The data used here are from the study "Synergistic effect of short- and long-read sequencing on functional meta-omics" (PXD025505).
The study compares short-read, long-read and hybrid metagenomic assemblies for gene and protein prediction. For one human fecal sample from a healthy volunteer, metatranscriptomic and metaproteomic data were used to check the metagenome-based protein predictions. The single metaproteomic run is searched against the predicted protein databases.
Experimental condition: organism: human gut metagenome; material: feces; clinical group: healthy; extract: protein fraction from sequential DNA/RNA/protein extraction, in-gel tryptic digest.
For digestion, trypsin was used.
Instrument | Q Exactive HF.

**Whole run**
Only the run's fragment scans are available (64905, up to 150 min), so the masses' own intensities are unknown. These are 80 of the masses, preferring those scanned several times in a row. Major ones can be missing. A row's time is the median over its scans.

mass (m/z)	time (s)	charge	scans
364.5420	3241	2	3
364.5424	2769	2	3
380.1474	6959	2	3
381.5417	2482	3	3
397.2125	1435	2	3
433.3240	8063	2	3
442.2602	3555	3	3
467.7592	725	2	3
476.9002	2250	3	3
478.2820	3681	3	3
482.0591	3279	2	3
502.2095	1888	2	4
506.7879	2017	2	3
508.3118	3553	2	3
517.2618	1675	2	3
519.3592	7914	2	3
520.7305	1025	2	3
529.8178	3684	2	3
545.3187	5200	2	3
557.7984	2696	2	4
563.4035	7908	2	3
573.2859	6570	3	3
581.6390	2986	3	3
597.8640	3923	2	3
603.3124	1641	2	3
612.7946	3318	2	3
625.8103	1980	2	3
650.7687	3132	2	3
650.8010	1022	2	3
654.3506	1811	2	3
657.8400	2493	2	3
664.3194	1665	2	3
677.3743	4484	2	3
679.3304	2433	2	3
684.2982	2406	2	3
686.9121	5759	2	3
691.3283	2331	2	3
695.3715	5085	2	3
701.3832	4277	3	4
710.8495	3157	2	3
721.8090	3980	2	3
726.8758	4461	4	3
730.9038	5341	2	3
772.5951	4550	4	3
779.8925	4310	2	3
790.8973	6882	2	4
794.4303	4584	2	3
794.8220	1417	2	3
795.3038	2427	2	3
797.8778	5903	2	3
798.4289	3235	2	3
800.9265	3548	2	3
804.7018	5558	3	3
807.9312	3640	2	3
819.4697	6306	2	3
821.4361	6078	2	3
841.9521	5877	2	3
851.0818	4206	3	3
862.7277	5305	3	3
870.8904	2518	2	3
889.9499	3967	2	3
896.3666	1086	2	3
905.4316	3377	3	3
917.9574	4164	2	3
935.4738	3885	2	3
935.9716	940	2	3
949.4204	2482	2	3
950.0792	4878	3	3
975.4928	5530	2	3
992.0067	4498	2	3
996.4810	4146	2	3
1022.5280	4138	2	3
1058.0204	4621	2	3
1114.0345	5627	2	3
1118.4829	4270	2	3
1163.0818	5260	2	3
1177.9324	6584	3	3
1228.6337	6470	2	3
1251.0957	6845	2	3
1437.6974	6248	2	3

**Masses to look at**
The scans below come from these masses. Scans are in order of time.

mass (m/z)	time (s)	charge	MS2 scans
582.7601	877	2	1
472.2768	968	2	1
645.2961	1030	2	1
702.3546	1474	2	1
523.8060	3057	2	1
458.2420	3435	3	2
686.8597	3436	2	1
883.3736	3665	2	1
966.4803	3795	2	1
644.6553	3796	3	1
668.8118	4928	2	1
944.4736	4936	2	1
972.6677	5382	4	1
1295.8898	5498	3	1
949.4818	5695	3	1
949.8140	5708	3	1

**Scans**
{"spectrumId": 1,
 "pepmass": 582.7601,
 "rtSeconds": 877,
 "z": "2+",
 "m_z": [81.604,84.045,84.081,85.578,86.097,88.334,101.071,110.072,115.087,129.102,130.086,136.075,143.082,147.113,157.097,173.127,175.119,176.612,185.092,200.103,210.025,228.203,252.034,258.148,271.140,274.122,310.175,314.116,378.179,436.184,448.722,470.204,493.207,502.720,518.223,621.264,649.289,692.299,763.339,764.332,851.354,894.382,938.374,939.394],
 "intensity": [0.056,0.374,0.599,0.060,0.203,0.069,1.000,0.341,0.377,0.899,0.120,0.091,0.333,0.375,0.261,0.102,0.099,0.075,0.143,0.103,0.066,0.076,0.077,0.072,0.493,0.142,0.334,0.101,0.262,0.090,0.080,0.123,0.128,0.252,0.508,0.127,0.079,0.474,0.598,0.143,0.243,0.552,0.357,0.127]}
Fragment matches:
| m/z | ion |
|---|---|
| 147.113 | y1 +K |
| 378.179 | y3 +C[Carbamidomethyl]A |
| 493.207 | y4 +D |
| 621.264 | y5 +Q |
| 692.299 | y6 +A |
| 763.339 | y7 +A |
| 894.382 | y8 +M |
| 143.082 | b2 +AA |
| 271.140 | b3 +Q |
| 129.102 | y1-H2O |
| 130.086 | y1-NH3 |
| 502.720 | y9-H2O++ |
| 115.087 | a2 |
| 274.122 | int MAA |
| 84.045 | imm(Q-NH3) |
| 84.081 | imm(K-NH3) |
| 101.071 | imm(Q) |
Top candidate: AAQMAAQDC[Carbamidomethyl]AK, high

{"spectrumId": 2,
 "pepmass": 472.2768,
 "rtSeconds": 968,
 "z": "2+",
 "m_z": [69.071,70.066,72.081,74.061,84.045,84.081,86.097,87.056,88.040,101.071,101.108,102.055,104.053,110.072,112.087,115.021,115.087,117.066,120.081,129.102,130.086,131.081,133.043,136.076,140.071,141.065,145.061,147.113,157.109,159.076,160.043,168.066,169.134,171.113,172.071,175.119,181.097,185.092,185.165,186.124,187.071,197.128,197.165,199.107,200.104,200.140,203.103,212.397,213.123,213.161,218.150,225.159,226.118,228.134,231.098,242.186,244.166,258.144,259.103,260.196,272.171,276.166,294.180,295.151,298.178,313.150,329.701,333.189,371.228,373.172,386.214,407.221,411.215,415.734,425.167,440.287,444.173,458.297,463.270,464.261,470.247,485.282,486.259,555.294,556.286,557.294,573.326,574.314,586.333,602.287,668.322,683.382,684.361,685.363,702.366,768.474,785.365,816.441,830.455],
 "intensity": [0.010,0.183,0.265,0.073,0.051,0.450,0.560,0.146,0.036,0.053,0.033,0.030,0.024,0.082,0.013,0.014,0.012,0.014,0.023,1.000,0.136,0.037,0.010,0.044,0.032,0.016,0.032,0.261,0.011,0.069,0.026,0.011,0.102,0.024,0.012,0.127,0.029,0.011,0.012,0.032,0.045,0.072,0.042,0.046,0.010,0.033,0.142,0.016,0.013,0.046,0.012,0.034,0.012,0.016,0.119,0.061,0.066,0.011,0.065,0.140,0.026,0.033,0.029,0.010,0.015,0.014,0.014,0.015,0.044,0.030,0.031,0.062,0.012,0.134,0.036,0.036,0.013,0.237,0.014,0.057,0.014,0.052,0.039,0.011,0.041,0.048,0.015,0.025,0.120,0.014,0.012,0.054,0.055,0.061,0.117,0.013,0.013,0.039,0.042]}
Fragment matches:
| m/z | ion |
|---|---|
| 147.113 | y1 +K |
| 260.196 | y2 +I |
| 458.297 | y4 +PT |
| 573.326 | y5 +D |
| 702.366 | y6 +E |
| 830.455 | y7 +K |
| 415.734 | y7++ |
| 242.186 | b2 +IK |
| 371.228 | b3 +E |
| 486.259 | b4 +D |
| 684.361 | b6 +PT |
| 129.102 | y1-H2O |
| 130.086 | y1-NH3 |
| 440.287 | y4-H2O |
| 407.221 | y7-NH3++ |
| 225.159 | b2-NH3 |
| 463.270 | prec-H2O++ |
| 373.172 | int KED |
| 70.066 | imm(P) |
| 74.061 | imm(T) |
| 84.045 | imm(E-H2O) |
| 84.081 | imm(K-NH3) |
| 86.097 | imm(L/I) |
| 88.040 | imm(D) |
| 101.108 | imm(K) |
| 102.055 | imm(E) |
Top candidate: IKEDPTIK, high

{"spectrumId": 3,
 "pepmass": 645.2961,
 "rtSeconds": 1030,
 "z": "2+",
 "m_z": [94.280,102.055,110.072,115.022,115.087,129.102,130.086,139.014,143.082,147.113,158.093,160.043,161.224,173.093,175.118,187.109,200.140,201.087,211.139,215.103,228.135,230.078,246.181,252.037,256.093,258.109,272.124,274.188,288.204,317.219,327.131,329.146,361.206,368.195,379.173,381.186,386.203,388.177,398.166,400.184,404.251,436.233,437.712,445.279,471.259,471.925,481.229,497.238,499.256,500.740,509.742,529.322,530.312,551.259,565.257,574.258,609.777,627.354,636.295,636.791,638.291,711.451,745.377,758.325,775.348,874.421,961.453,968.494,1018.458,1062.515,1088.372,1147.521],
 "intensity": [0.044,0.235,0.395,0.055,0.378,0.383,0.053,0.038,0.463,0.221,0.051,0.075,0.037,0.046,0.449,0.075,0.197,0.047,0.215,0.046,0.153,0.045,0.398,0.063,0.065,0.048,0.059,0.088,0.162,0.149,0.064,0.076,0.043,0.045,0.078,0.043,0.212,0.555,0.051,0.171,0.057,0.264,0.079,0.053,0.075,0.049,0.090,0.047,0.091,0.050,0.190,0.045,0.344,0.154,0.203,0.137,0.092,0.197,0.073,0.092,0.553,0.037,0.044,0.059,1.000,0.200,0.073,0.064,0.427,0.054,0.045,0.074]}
Fragment matches:
| m/z | ion |
|---|---|
| 175.118 | y1 +R |
| 436.233 | y3 +NF |
| 551.259 | y4 +D |
| 638.291 | y5 +S |
| 775.348 | y6 +H |
| 388.177 | y6++ |
| 874.421 | y7 +V |
| 437.712 | y7++ |
| 961.453 | y8 +S |
| 481.229 | y8++ |
| 1018.458 | y9 +G |
| 509.742 | y9++ |
| 1147.521 | y10 +E |
| 574.258 | y10++ |
| 609.777 | y11++ +A |
| 143.082 | b2 +AA |
| 272.124 | b3 +E |
| 329.146 | b4 +G |
| 158.093 | y1-NH3 |
| 758.325 | y6-NH3 |
| 379.173 | y6-H2O++ |
| 500.740 | y9-H2O++ |
| 565.257 | y10-H2O++ |
| 398.166 | b5-H2O |
| 497.238 | b6-H2O |
| 115.087 | a2 |
| 636.295 | prec-H2O++ |
| 636.791 | prec-NH3++ |
| 173.093 | int AE-CO |
| 187.109 | int SV |
| 201.087 | int AE |
| 230.078 | int DN |
| 258.109 | int AEG |
| 381.186 | int GSVH |
| 102.055 | imm(E) |
| 110.072 | imm(H) |
Top candidate: AAEGSVHSDNFR, high

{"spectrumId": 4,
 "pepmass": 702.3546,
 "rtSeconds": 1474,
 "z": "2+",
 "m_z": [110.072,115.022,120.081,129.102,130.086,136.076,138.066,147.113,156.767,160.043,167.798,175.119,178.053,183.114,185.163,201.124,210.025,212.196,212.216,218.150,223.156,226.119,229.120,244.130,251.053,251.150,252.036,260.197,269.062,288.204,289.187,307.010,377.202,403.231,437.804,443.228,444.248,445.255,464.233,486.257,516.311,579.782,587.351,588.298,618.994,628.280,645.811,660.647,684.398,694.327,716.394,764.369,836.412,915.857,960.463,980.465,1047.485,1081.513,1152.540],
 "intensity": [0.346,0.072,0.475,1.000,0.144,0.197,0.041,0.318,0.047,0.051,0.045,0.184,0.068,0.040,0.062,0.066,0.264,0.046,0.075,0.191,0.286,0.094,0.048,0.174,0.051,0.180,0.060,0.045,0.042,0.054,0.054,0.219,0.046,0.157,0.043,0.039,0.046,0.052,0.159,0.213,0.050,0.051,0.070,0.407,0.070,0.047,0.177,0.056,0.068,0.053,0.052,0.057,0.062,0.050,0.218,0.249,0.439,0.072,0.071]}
Fragment matches:
| m/z | ion |
|---|---|
| 147.113 | y1 +K |
| 218.150 | y2 +A |
| 289.187 | y3 +A |
| 403.231 | y4 +N |
| 516.311 | y5 +I |
| 587.351 | y6 +A |
| 716.394 | y7 +E |
| 960.463 | y9 +DE |
| 588.298 | y11++ +KS |
| 645.811 | y12++ +D |
| 229.120 | b2 +LD |
| 444.248 | b4 +KS |
| 129.102 | y1-H2O |
| 130.086 | y1-NH3 |
| 579.782 | y11-NH3++ |
| 201.124 | a2 |
Top candidate: LDKSDEEAINAAK, high

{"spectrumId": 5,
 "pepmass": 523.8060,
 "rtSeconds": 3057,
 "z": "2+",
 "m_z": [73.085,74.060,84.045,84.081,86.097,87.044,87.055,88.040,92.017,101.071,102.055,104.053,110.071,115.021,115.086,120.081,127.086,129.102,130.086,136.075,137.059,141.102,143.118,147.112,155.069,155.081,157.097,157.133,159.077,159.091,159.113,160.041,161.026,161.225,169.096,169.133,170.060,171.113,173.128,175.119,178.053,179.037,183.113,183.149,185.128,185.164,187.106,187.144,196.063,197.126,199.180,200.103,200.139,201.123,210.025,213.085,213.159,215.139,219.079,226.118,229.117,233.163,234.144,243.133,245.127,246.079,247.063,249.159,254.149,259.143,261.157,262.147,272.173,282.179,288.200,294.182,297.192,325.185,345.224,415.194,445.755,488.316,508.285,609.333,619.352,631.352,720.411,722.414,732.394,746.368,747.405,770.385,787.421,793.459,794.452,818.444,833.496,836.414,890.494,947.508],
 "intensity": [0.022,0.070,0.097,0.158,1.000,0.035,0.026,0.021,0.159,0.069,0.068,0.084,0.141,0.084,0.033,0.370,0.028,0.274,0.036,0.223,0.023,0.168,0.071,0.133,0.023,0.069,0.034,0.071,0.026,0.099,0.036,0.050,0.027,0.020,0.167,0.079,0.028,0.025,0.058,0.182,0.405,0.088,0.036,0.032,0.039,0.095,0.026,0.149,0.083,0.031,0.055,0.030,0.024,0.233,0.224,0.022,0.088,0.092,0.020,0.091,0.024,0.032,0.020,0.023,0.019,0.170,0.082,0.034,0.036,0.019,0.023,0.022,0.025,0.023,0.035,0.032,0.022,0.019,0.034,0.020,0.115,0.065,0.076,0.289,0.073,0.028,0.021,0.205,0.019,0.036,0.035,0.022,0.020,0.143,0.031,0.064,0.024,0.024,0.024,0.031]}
Fragment matches:
| m/z | ion |
|---|---|
| 175.119 | y1 +R |
| 288.200 | y2 +L |
| 345.224 | y3 +G |
| 508.285 | y4 +Y |
| 609.333 | y5 +T |
| 722.414 | y6 +L |
| 793.459 | y7 +A |
| 890.494 | y8 +P |
| 445.755 | y8++ |
| 157.097 | b2 +VG |
| 254.149 | b3 +P |
| 325.185 | b4 +A |
| 129.102 | a2 |
| 297.192 | a4 |
| 226.118 | int GPA |
| 282.179 | int PAL |
| 74.060 | imm(T) |
| 86.097 | imm(L/I) |
| 136.075 | imm(Y) |
Top candidate: VGPALTYGLR, high

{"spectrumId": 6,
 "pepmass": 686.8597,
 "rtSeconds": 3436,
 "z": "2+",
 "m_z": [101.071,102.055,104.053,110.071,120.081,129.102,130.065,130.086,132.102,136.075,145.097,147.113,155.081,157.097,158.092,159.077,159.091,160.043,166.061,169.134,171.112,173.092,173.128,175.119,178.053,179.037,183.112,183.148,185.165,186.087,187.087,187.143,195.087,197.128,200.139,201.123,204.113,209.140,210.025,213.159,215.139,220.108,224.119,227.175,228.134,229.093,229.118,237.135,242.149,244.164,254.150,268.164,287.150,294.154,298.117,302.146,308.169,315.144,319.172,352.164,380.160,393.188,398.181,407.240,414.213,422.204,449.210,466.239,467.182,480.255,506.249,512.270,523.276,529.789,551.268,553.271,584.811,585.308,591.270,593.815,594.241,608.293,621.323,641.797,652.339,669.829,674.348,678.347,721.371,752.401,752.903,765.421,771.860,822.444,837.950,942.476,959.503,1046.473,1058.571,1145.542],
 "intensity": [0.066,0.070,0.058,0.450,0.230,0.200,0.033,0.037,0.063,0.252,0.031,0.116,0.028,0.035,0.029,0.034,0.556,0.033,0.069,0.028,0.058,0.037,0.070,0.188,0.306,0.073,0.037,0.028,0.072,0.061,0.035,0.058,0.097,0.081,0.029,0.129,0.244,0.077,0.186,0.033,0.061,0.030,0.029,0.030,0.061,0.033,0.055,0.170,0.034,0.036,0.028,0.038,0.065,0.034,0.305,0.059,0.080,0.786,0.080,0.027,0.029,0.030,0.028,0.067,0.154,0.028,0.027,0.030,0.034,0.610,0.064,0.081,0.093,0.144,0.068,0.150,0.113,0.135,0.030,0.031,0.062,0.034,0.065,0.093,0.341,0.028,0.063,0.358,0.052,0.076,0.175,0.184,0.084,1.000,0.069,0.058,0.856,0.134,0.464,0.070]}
Fragment matches:
| m/z | ion |
|---|---|
| 175.119 | y1 +R |
| 319.172 | y3 +GS |
| 466.239 | y4 +F |
| 553.271 | y5 +S |
| 652.339 | y6 +V |
| 765.421 | y7 +I |
| 822.444 | y8 +G |
| 959.503 | y9 +H |
| 480.255 | y9++ |
| 1058.571 | y10 +V |
| 529.789 | y10++ |
| 593.815 | y11++ +Q |
| 315.144 | b2 +WQ |
| 414.213 | b3 +V |
| 551.268 | b4 +H |
| 608.293 | b5 +G |
| 721.371 | b6 +I |
| 158.092 | y1-NH3 |
| 302.146 | y3-NH3 |
| 449.210 | y4-NH3 |
| 942.476 | y9-NH3 |
| 584.811 | y11-H2O++ |
| 585.308 | y11-NH3++ |
| 298.117 | b2-NH3 |
| 591.270 | b5-NH3 |
| 287.150 | a2 |
| 523.276 | a4 |
| 678.347 | prec-NH3++ |
| 171.112 | int GI |
| 185.165 | int IV-CO |
| 195.087 | int HG |
| 200.139 | int QV-CO |
| 209.140 | int VH-CO |
| 213.159 | int IV |
| 228.134 | int QV |
| 237.135 | int VH |
| 294.154 | int VHG |
| 308.169 | int HGI |
| 407.240 | int VHGI |
| 101.071 | imm(Q) |
| 110.071 | imm(H) |
| 120.081 | imm(F) |
| 159.091 | imm(W) |
Top candidate: WQVHGIVSFGSR, high

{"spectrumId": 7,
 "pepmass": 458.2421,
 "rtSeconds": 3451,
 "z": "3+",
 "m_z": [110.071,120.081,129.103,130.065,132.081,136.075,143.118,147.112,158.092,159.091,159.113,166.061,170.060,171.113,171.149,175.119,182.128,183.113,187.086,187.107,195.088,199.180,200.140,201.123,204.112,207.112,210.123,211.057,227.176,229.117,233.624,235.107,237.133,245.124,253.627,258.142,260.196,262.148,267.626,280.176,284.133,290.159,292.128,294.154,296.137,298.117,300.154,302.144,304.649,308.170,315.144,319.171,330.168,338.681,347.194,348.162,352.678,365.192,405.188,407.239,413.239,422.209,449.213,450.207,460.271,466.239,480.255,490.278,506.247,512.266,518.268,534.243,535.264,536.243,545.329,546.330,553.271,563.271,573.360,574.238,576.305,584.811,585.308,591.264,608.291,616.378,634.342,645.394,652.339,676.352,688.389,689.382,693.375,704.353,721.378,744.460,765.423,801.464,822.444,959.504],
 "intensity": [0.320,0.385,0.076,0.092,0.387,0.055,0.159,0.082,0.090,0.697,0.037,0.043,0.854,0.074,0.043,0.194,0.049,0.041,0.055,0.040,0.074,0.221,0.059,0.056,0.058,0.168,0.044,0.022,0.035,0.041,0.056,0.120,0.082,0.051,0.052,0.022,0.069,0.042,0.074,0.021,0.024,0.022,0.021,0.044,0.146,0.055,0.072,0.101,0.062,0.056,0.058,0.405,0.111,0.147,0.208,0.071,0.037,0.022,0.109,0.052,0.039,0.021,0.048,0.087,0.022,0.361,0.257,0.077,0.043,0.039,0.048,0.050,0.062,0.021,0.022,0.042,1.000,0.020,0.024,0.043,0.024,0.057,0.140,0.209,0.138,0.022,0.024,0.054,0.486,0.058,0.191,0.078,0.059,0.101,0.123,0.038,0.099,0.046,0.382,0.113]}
The same neutral mass as scan 6, in a different charge state and at about the same time. The peaks in common include that scan's y3, y4, y5, y6, y7, y8, y9 and y9++.
Fragment matches:
| m/z | ion |
|---|---|
| 175.119 | y1 +R |
| 262.148 | y2 +S |
| 319.171 | y3 +G |
| 466.239 | y4 +F |
| 233.624 | y4++ |
| 553.271 | y5 +S |
| 652.339 | y6 +V |
| 765.423 | y7 +I |
| 822.444 | y8 +G |
| 959.504 | y9 +H |
| 480.255 | y9++ |
| 315.144 | b2 +WQ |
| 608.291 | b5 +VHG |
| 304.649 | b5++ |
| 721.378 | b6 +I |
| 158.092 | y1-NH3 |
| 245.124 | y2-NH3 |
| 302.144 | y3-NH3 |
| 449.213 | y4-NH3 |
| 535.264 | y5-H2O |
| 536.243 | y5-NH3 |
| 584.811 | y11-H2O++ |
| 585.308 | y11-NH3++ |
| 298.117 | b2-NH3 |
| 534.243 | b4-NH3 |
| 267.626 | b4-NH3++ |
| 591.264 | b5-NH3 |
| 296.137 | b5-NH3++ |
| 704.353 | b6-NH3 |
| 352.678 | b6-NH3++ |
| 143.118 | int GI-CO |
| 159.113 | int VS-CO |
| 171.113 | int GI |
| 187.107 | int VS |
| 195.088 | int HG |
| 207.112 | int SF-CO |
| 235.107 | int SF |
| 237.133 | int VH |
| 292.128 | int SFG |
| 294.154 | int VHG |
| 308.170 | int HGI |
| 365.192 | int QVH |
| 407.239 | int VHGI |
| 110.071 | imm(H) |
| 120.081 | imm(F) |
| 159.091 | imm(W) |
Top candidate: WQVHGIVSFGSR, high

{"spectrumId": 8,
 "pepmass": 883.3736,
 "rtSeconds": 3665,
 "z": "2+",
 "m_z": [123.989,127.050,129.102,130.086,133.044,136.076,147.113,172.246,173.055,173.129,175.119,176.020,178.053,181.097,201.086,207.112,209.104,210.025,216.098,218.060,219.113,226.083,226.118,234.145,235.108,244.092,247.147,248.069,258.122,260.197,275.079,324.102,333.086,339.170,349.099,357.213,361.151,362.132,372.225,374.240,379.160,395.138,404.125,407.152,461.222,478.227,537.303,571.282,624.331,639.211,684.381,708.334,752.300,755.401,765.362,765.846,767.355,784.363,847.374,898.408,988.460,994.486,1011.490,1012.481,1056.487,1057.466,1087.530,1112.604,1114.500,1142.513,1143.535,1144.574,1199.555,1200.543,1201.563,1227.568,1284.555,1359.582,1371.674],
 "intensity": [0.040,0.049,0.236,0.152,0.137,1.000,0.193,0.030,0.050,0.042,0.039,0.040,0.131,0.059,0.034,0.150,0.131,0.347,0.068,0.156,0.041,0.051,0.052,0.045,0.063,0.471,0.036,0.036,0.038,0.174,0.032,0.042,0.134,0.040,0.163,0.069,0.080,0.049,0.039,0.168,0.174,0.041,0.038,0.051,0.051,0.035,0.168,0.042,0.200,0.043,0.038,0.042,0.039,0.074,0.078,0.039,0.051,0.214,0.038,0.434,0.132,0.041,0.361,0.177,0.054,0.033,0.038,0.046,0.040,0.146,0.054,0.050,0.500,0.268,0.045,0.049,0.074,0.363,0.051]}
Fragment matches:
| m/z | ion |
|---|---|
| 147.113 | y1 +K |
| 260.197 | y2 +L |
| 374.240 | y3 +N |
| 537.303 | y4 +Y |
| 624.331 | y5 +S |
| 784.363 | y6 +C[Carbamidomethyl] |
| 898.408 | y7 +N |
| 1011.490 | y8 +L |
| 1199.555 | y10 +GM |
| 1359.582 | y11 +C[Carbamidomethyl] |
| 173.055 | b2 +GD |
| 244.092 | b3 +A |
| 407.152 | b4 +Y |
| 129.102 | y1-H2O |
| 130.086 | y1-NH3 |
| 357.213 | y3-NH3 |
| 226.083 | b3-H2O |
| 216.098 | a3 |
| 379.160 | a4 |
| 207.112 | int AY-CO |
| 218.060 | int C[Carbamidomethyl]G |
| 235.108 | int AY |
| 248.069 | int C[Carbamidomethyl]S |
| 275.079 | int NC[Carbamidomethyl] |
| 324.102 | int YC[Carbamidomethyl] |
| 349.099 | int C[Carbamidomethyl]GM |
| 395.138 | int AYC[Carbamidomethyl] |
| 478.227 | int SYNL |
| 133.044 | imm(C(cam)) |
| 136.076 | imm(Y) |
Top candidate: GDAYC[Carbamidomethyl]GMLNC[Carbamidomethyl]SYNLK, high

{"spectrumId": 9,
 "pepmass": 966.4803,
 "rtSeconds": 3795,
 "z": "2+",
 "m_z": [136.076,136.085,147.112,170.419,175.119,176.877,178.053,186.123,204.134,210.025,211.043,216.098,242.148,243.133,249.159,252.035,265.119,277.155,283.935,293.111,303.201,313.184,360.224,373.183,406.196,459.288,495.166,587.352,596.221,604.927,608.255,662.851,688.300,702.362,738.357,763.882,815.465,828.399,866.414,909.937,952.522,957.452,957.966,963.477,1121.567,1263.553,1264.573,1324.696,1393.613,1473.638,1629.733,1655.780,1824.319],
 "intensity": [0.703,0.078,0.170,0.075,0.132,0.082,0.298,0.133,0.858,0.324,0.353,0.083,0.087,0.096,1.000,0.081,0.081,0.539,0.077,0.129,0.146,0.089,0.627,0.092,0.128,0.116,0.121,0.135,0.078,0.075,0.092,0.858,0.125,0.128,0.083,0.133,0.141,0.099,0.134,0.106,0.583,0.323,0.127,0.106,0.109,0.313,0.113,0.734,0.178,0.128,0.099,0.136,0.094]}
Fragment matches:
| m/z | ion |
|---|---|
| 147.112 | y1 +K |
| 204.134 | y2 +G |
| 303.201 | y3 +V |
| 360.224 | y4 +G |
| 459.288 | y5 +V |
| 587.352 | y6 +Q |
| 815.465 | y8 +LD |
| 952.522 | y9 +H |
| 1324.696 | y12 +PFQ |
| 662.851 | y12++ |
| 763.882 | y14++ +SD |
| 1655.780 | y15 +E |
| 828.399 | y15++ |
| 909.937 | y16++ +Y |
| 277.155 | b2 +IY |
| 406.196 | b3 +E |
| 608.255 | b5 +SD |
| 1473.638 | b12 |
| 1629.733 | b14 +VG |
| 186.123 | y2-H2O |
| 249.159 | a2 |
| 957.966 | prec-NH3++ |
| 265.119 | int YE-CO |
| 293.111 | int YE |
| 313.184 | int VGVG |
| 738.357 | int PFQHLD |
| 136.076 | imm(Y) |
Top candidate: IYESDPFQHLDQVGVGK, high

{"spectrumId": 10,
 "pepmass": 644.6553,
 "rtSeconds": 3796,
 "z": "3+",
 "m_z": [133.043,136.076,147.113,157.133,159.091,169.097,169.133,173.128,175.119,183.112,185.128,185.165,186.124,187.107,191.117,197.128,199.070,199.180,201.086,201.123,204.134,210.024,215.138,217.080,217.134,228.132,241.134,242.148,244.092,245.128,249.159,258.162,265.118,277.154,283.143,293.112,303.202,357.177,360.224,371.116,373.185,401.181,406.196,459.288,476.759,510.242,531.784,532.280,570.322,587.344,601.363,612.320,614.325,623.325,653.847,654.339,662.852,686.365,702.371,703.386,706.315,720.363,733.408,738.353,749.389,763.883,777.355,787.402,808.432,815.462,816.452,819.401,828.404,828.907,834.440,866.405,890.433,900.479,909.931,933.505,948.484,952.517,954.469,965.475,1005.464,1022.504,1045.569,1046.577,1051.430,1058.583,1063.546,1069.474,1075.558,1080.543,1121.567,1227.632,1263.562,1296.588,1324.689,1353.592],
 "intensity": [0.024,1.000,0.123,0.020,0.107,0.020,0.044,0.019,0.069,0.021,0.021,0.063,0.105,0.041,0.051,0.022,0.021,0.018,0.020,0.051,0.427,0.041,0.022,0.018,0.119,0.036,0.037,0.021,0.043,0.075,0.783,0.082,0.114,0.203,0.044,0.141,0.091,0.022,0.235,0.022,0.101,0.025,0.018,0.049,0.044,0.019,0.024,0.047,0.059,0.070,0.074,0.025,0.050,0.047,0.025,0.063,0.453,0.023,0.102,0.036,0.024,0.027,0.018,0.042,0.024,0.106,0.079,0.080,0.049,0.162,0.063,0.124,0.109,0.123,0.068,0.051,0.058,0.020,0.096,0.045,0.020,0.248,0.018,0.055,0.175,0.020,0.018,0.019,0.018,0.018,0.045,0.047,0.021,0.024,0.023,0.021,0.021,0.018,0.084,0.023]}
Same neutral mass as scan 9, at another charge and at about the same time. The peaks in common include that scan's y6, y8, y9, y12, y12++, y14++, y15++ and y16++.
Fragment matches:
| m/z | ion |
|---|---|
| 147.113 | y1 +K |
| 204.134 | y2 +G |
| 303.202 | y3 +V |
| 360.224 | y4 +G |
| 459.288 | y5 +V |
| 587.344 | y6 +Q |
| 702.371 | y7 +D |
| 815.462 | y8 +L |
| 952.517 | y9 +H |
| 476.759 | y9++ |
| 1227.632 | y11 +FQ |
| 614.325 | y11++ |
| 1324.689 | y12 +P |
| 662.852 | y12++ |
| 720.363 | y13++ +D |
| 763.883 | y14++ +S |
| 828.404 | y15++ +E |
| 909.931 | y16++ +Y |
| 277.154 | b2 +IY |
| 406.196 | b3 +E |
| 186.124 | y2-H2O |
| 187.107 | y2-NH3 |
| 570.322 | y6-NH3 |
| 1063.546 | y10-NH3 |
| 531.784 | y10-H2O++ |
| 532.280 | y10-NH3++ |
| 653.847 | y12-H2O++ |
| 654.339 | y12-NH3++ |
| 819.401 | y15-H2O++ |
| 249.159 | a2 |
| 199.070 | int ES-H2O |
| 217.080 | int ES |
| 217.134 | int PF-CO |
| 228.132 | int QV |
| 244.092 | int DQ |
| 245.128 | int PF |
| 265.118 | int YE-CO |
| 293.112 | int YE |
| 357.177 | int LDQ |
| 373.185 | int PFQ |
| 510.242 | int PFQH |
| 623.325 | int PFQHL |
| 738.353 | int PFQHLD |
| 136.076 | imm(Y) |
| 828.907 | y15++ 13C |
Top candidate: IYESDPFQHLDQVGVGK, high

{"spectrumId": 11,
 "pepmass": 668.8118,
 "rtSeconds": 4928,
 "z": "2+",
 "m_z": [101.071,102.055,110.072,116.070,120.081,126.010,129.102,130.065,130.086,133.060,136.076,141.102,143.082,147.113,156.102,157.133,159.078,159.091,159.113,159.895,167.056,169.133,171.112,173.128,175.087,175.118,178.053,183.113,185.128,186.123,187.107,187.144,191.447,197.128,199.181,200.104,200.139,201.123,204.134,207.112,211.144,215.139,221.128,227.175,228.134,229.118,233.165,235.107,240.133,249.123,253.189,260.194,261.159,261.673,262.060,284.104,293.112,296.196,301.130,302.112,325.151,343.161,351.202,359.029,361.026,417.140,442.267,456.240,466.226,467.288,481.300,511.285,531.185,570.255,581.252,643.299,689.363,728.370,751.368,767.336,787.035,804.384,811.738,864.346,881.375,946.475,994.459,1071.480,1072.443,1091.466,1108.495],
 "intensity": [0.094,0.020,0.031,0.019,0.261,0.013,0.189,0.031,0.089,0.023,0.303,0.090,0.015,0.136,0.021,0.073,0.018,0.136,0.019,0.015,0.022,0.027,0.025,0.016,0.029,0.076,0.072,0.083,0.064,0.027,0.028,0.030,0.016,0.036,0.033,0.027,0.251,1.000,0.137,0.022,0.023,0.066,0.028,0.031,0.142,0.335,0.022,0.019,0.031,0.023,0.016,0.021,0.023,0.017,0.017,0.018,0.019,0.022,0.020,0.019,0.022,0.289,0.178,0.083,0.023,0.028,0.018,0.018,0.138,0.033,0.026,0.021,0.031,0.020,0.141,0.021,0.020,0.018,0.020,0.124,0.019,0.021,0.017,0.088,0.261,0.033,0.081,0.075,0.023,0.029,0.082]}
Fragment matches:
| m/z | ion |
|---|---|
| 147.113 | y1 +K |
| 204.134 | y2 +G |
| 351.202 | y3 +F |
| 466.226 | y4 +D |
| 581.252 | y5 +D |
| 767.336 | y6 +W |
| 881.375 | y7 +N |
| 994.459 | y8 +I |
| 1108.495 | y9 +N |
| 229.118 | b2 +DI |
| 343.161 | b3 +N |
| 456.240 | b4 +I |
| 129.102 | y1-H2O |
| 130.086 | y1-NH3 |
| 186.123 | y2-H2O |
| 187.107 | y2-NH3 |
| 864.346 | y7-NH3 |
| 1091.466 | y9-NH3 |
| 325.151 | b3-H2O |
| 201.123 | a2 |
| 200.139 | int IN-CO |
| 228.134 | int IN |
| 301.130 | int NW |
| 302.112 | int WD |
| 417.140 | int WDD |
| 531.185 | int NWDD |
| 120.081 | imm(F) |
| 159.091 | imm(W) |
Top candidate: DININWDDFGK, high

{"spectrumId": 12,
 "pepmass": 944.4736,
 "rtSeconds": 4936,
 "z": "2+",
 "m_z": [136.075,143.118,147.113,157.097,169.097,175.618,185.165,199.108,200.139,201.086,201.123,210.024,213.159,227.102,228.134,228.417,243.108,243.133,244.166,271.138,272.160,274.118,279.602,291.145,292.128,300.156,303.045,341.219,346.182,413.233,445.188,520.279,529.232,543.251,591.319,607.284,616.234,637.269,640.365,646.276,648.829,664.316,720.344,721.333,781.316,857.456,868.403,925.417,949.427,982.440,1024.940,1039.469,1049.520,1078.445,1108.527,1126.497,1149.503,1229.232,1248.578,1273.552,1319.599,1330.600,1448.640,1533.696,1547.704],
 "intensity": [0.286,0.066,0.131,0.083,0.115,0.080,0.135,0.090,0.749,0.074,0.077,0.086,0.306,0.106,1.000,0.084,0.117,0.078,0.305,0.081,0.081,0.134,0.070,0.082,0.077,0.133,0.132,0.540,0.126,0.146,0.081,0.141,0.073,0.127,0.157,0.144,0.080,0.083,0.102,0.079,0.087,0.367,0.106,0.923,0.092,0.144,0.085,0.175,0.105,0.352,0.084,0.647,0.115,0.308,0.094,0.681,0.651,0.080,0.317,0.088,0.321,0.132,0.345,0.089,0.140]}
Fragment matches:
| m/z | ion |
|---|---|
| 147.113 | y1 +K |
| 520.279 | y4 +LME |
| 591.319 | y5 +A |
| 949.427 | y8 +NDE |
| 1149.503 | y10 +AE |
| 1248.578 | y11 +V |
| 1319.599 | y12 +A |
| 1448.640 | y13 +E |
| 1547.704 | y14 +V |
| 228.134 | b2 +NI |
| 341.219 | b3 +L |
| 640.365 | b6 +VEA |
| 200.139 | a2 |
| 300.156 | int VEA |
Top candidate: NILVEAVAENDEALMEK, high

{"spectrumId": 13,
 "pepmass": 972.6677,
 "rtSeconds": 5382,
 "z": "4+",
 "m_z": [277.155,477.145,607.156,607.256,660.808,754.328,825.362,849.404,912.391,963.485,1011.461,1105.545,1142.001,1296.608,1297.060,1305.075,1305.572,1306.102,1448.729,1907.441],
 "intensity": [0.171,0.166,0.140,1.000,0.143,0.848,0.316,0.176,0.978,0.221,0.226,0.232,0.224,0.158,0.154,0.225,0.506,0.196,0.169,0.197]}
Fragment matches:
| m/z | ion |
|---|---|
| 607.256 | y5 |
| 754.328 | y6 +F |
| 825.362 | y7 +A |
| 912.391 | y8 +S |
| 1011.461 | y9 +V |
| 1305.075 | y24++ |
| 1305.572 | y24++ 13C |
Top candidate: SGC[Carbamidomethyl]N[Deamidated]GDSGGPLNC[Carbamidomethyl]PTEDGGWQVHGVTSFVSAFGC[Carbamidomethyl]NTR as its M+2 isotope, very low; SGC[Carbamidomethyl]NGDSGGPLNC[Carbamidomethyl]PTEDGGWQ[Deamidated]VHGVTSFVSAFGC[Carbamidomethyl]NTR as its M+2 isotope, very low; SGC[Carbamidomethyl]NGDSGGPLNC[Carbamidomethyl]PTEDGGWQVHGVTSFVSAFGC[Carbamidomethyl]NTR as its M+3 isotope, very low
A deamidated peptide is hard to tell from a heavier isotope of the unmodified one.

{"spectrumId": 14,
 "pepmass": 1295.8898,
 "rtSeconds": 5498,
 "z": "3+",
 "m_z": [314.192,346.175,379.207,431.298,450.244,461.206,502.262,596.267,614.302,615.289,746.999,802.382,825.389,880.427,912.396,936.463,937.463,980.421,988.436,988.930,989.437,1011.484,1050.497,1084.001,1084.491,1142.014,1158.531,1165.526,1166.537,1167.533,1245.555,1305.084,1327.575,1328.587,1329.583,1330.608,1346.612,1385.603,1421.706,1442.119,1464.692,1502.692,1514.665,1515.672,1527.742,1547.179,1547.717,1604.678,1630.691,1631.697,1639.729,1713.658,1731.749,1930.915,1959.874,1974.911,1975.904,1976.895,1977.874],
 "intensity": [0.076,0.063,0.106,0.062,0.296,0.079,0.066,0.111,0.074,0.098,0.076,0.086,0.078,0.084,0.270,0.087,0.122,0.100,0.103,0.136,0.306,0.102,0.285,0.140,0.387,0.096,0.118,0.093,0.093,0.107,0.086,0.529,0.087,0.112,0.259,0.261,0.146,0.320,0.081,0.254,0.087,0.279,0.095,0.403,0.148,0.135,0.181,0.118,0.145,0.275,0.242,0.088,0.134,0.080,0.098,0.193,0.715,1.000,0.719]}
Fragment matches:
| m/z | ion |
|---|---|
| 912.396 | y8 |
| 1011.484 | y9 +V |
| 1158.531 | y10 +F |
| 1245.555 | y11 +S |
| 1346.612 | y12 +T |
| 1502.692 | y14 +GV |
| 1639.729 | y15 +H |
| 1084.001 | y20++ |
| 1305.084 | y24++ |
| 1442.119 | y26++ +NC[Carbamidomethyl] |
| 1547.179 | y28++ +PL |
| 1328.587 | y12-H2O |
| 1329.583 | y12-NH3 |
| 1630.691 | b32-H2O++ |
Top candidate: SGC[Carbamidomethyl]NGDSGGPLNC[Carbamidomethyl]PTEDGGWQVHGVTSFVSAFGC[Carbamidomethyl]NTR as its M+1 isotope, medium; SGC[Carbamidomethyl]N[Deamidated]GDSGGPLNC[Carbamidomethyl]PTEDGGWQVHGVTSFVSAFGC[Carbamidomethyl]NTR, very low
A deamidated peptide is hard to tell from a heavier isotope of the unmodified one.

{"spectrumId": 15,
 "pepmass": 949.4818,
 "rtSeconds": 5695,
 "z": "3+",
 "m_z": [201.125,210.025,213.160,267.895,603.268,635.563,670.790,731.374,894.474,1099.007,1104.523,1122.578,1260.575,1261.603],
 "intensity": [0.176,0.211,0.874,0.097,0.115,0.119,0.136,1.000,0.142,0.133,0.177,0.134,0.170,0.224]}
Fragment matches:
| m/z | ion |
|---|---|
| 731.374 | y6 |
| 1104.523 | y9 +NC[Carbamidomethyl]V |
| 1260.575 | y21++ |
| 213.160 | b2 +VL |
| 201.125 | int SL |
Top candidate: VLIPDSLKEWGFENINC[Carbamidomethyl]VPEQMVK as its M+1 isotope, low

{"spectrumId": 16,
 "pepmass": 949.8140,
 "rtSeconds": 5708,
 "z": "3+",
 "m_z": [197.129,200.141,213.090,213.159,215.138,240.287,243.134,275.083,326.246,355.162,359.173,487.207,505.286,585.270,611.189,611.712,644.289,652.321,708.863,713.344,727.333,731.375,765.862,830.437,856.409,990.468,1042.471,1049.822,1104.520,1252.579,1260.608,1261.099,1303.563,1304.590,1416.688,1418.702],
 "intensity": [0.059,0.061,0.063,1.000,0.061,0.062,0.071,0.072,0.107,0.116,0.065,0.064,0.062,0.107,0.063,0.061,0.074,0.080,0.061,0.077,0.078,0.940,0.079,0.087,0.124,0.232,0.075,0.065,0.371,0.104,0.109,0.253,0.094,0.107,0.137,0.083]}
Fragment matches:
| m/z | ion |
|---|---|
| 505.286 | y4 |
| 731.375 | y6 +PE |
| 830.437 | y7 +V |
| 990.468 | y8 +C[Carbamidomethyl] |
| 1104.520 | y9 +N |
| 1260.608 | y21++ |
| 213.159 | b2 +VL |
| 326.246 | b3 +I |
| 197.129 | int VP |
| 275.083 | int NC[Carbamidomethyl] |
| 355.162 | int PEQ |
| 359.173 | int QMV |
| 585.270 | int PEQMV |
| 1261.099 | y21++ 13C |
Top candidate: VLIPDSLKEWGFENINC[Carbamidomethyl]VPEQMVK as its M+2 isotope, low; VLIPDSLKEWGFEN[Deamidated]INC[Carbamidomethyl]VPEQMVK as its M+1 isotope, low
A deamidated peptide is hard to tell from a heavier isotope of the unmodified one.

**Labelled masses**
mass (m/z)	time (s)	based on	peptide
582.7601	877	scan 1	AAQMAAQDC[Carbamidomethyl]AK
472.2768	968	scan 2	IKEDPTIK
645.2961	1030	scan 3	AAEGSVHSDNFR
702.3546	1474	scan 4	LDKSDEEAINAAK
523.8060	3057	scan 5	VGPALTYGLR
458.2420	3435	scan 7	WQVHGIVSFGSR
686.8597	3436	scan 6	WQVHGIVSFGSR
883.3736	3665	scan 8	GDAYC[Carbamidomethyl]GMLNC[Carbamidomethyl]SYNLK
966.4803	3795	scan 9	IYESDPFQHLDQVGVGK
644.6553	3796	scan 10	IYESDPFQHLDQVGVGK
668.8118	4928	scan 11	DININWDDFGK
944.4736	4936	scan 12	NILVEAVAENDEALMEK
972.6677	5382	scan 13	SGC[Carbamidomethyl]N[Deamidated]GDSGGPLNC[Carbamidomethyl]PTEDGGWQVHGVTSFVSAFGC[Carbamidomethyl]NTR as its M+2 isotope (only a guess)
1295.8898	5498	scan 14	SGC[Carbamidomethyl]NGDSGGPLNC[Carbamidomethyl]PTEDGGWQVHGVTSFVSAFGC[Carbamidomethyl]NTR as its M+1 isotope (uncertain)
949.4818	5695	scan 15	VLIPDSLKEWGFENINC[Carbamidomethyl]VPEQMVK as its M+1 isotope (uncertain)
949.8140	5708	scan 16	VLIPDSLKEWGFENINC[Carbamidomethyl]VPEQMVK as its M+2 isotope (uncertain)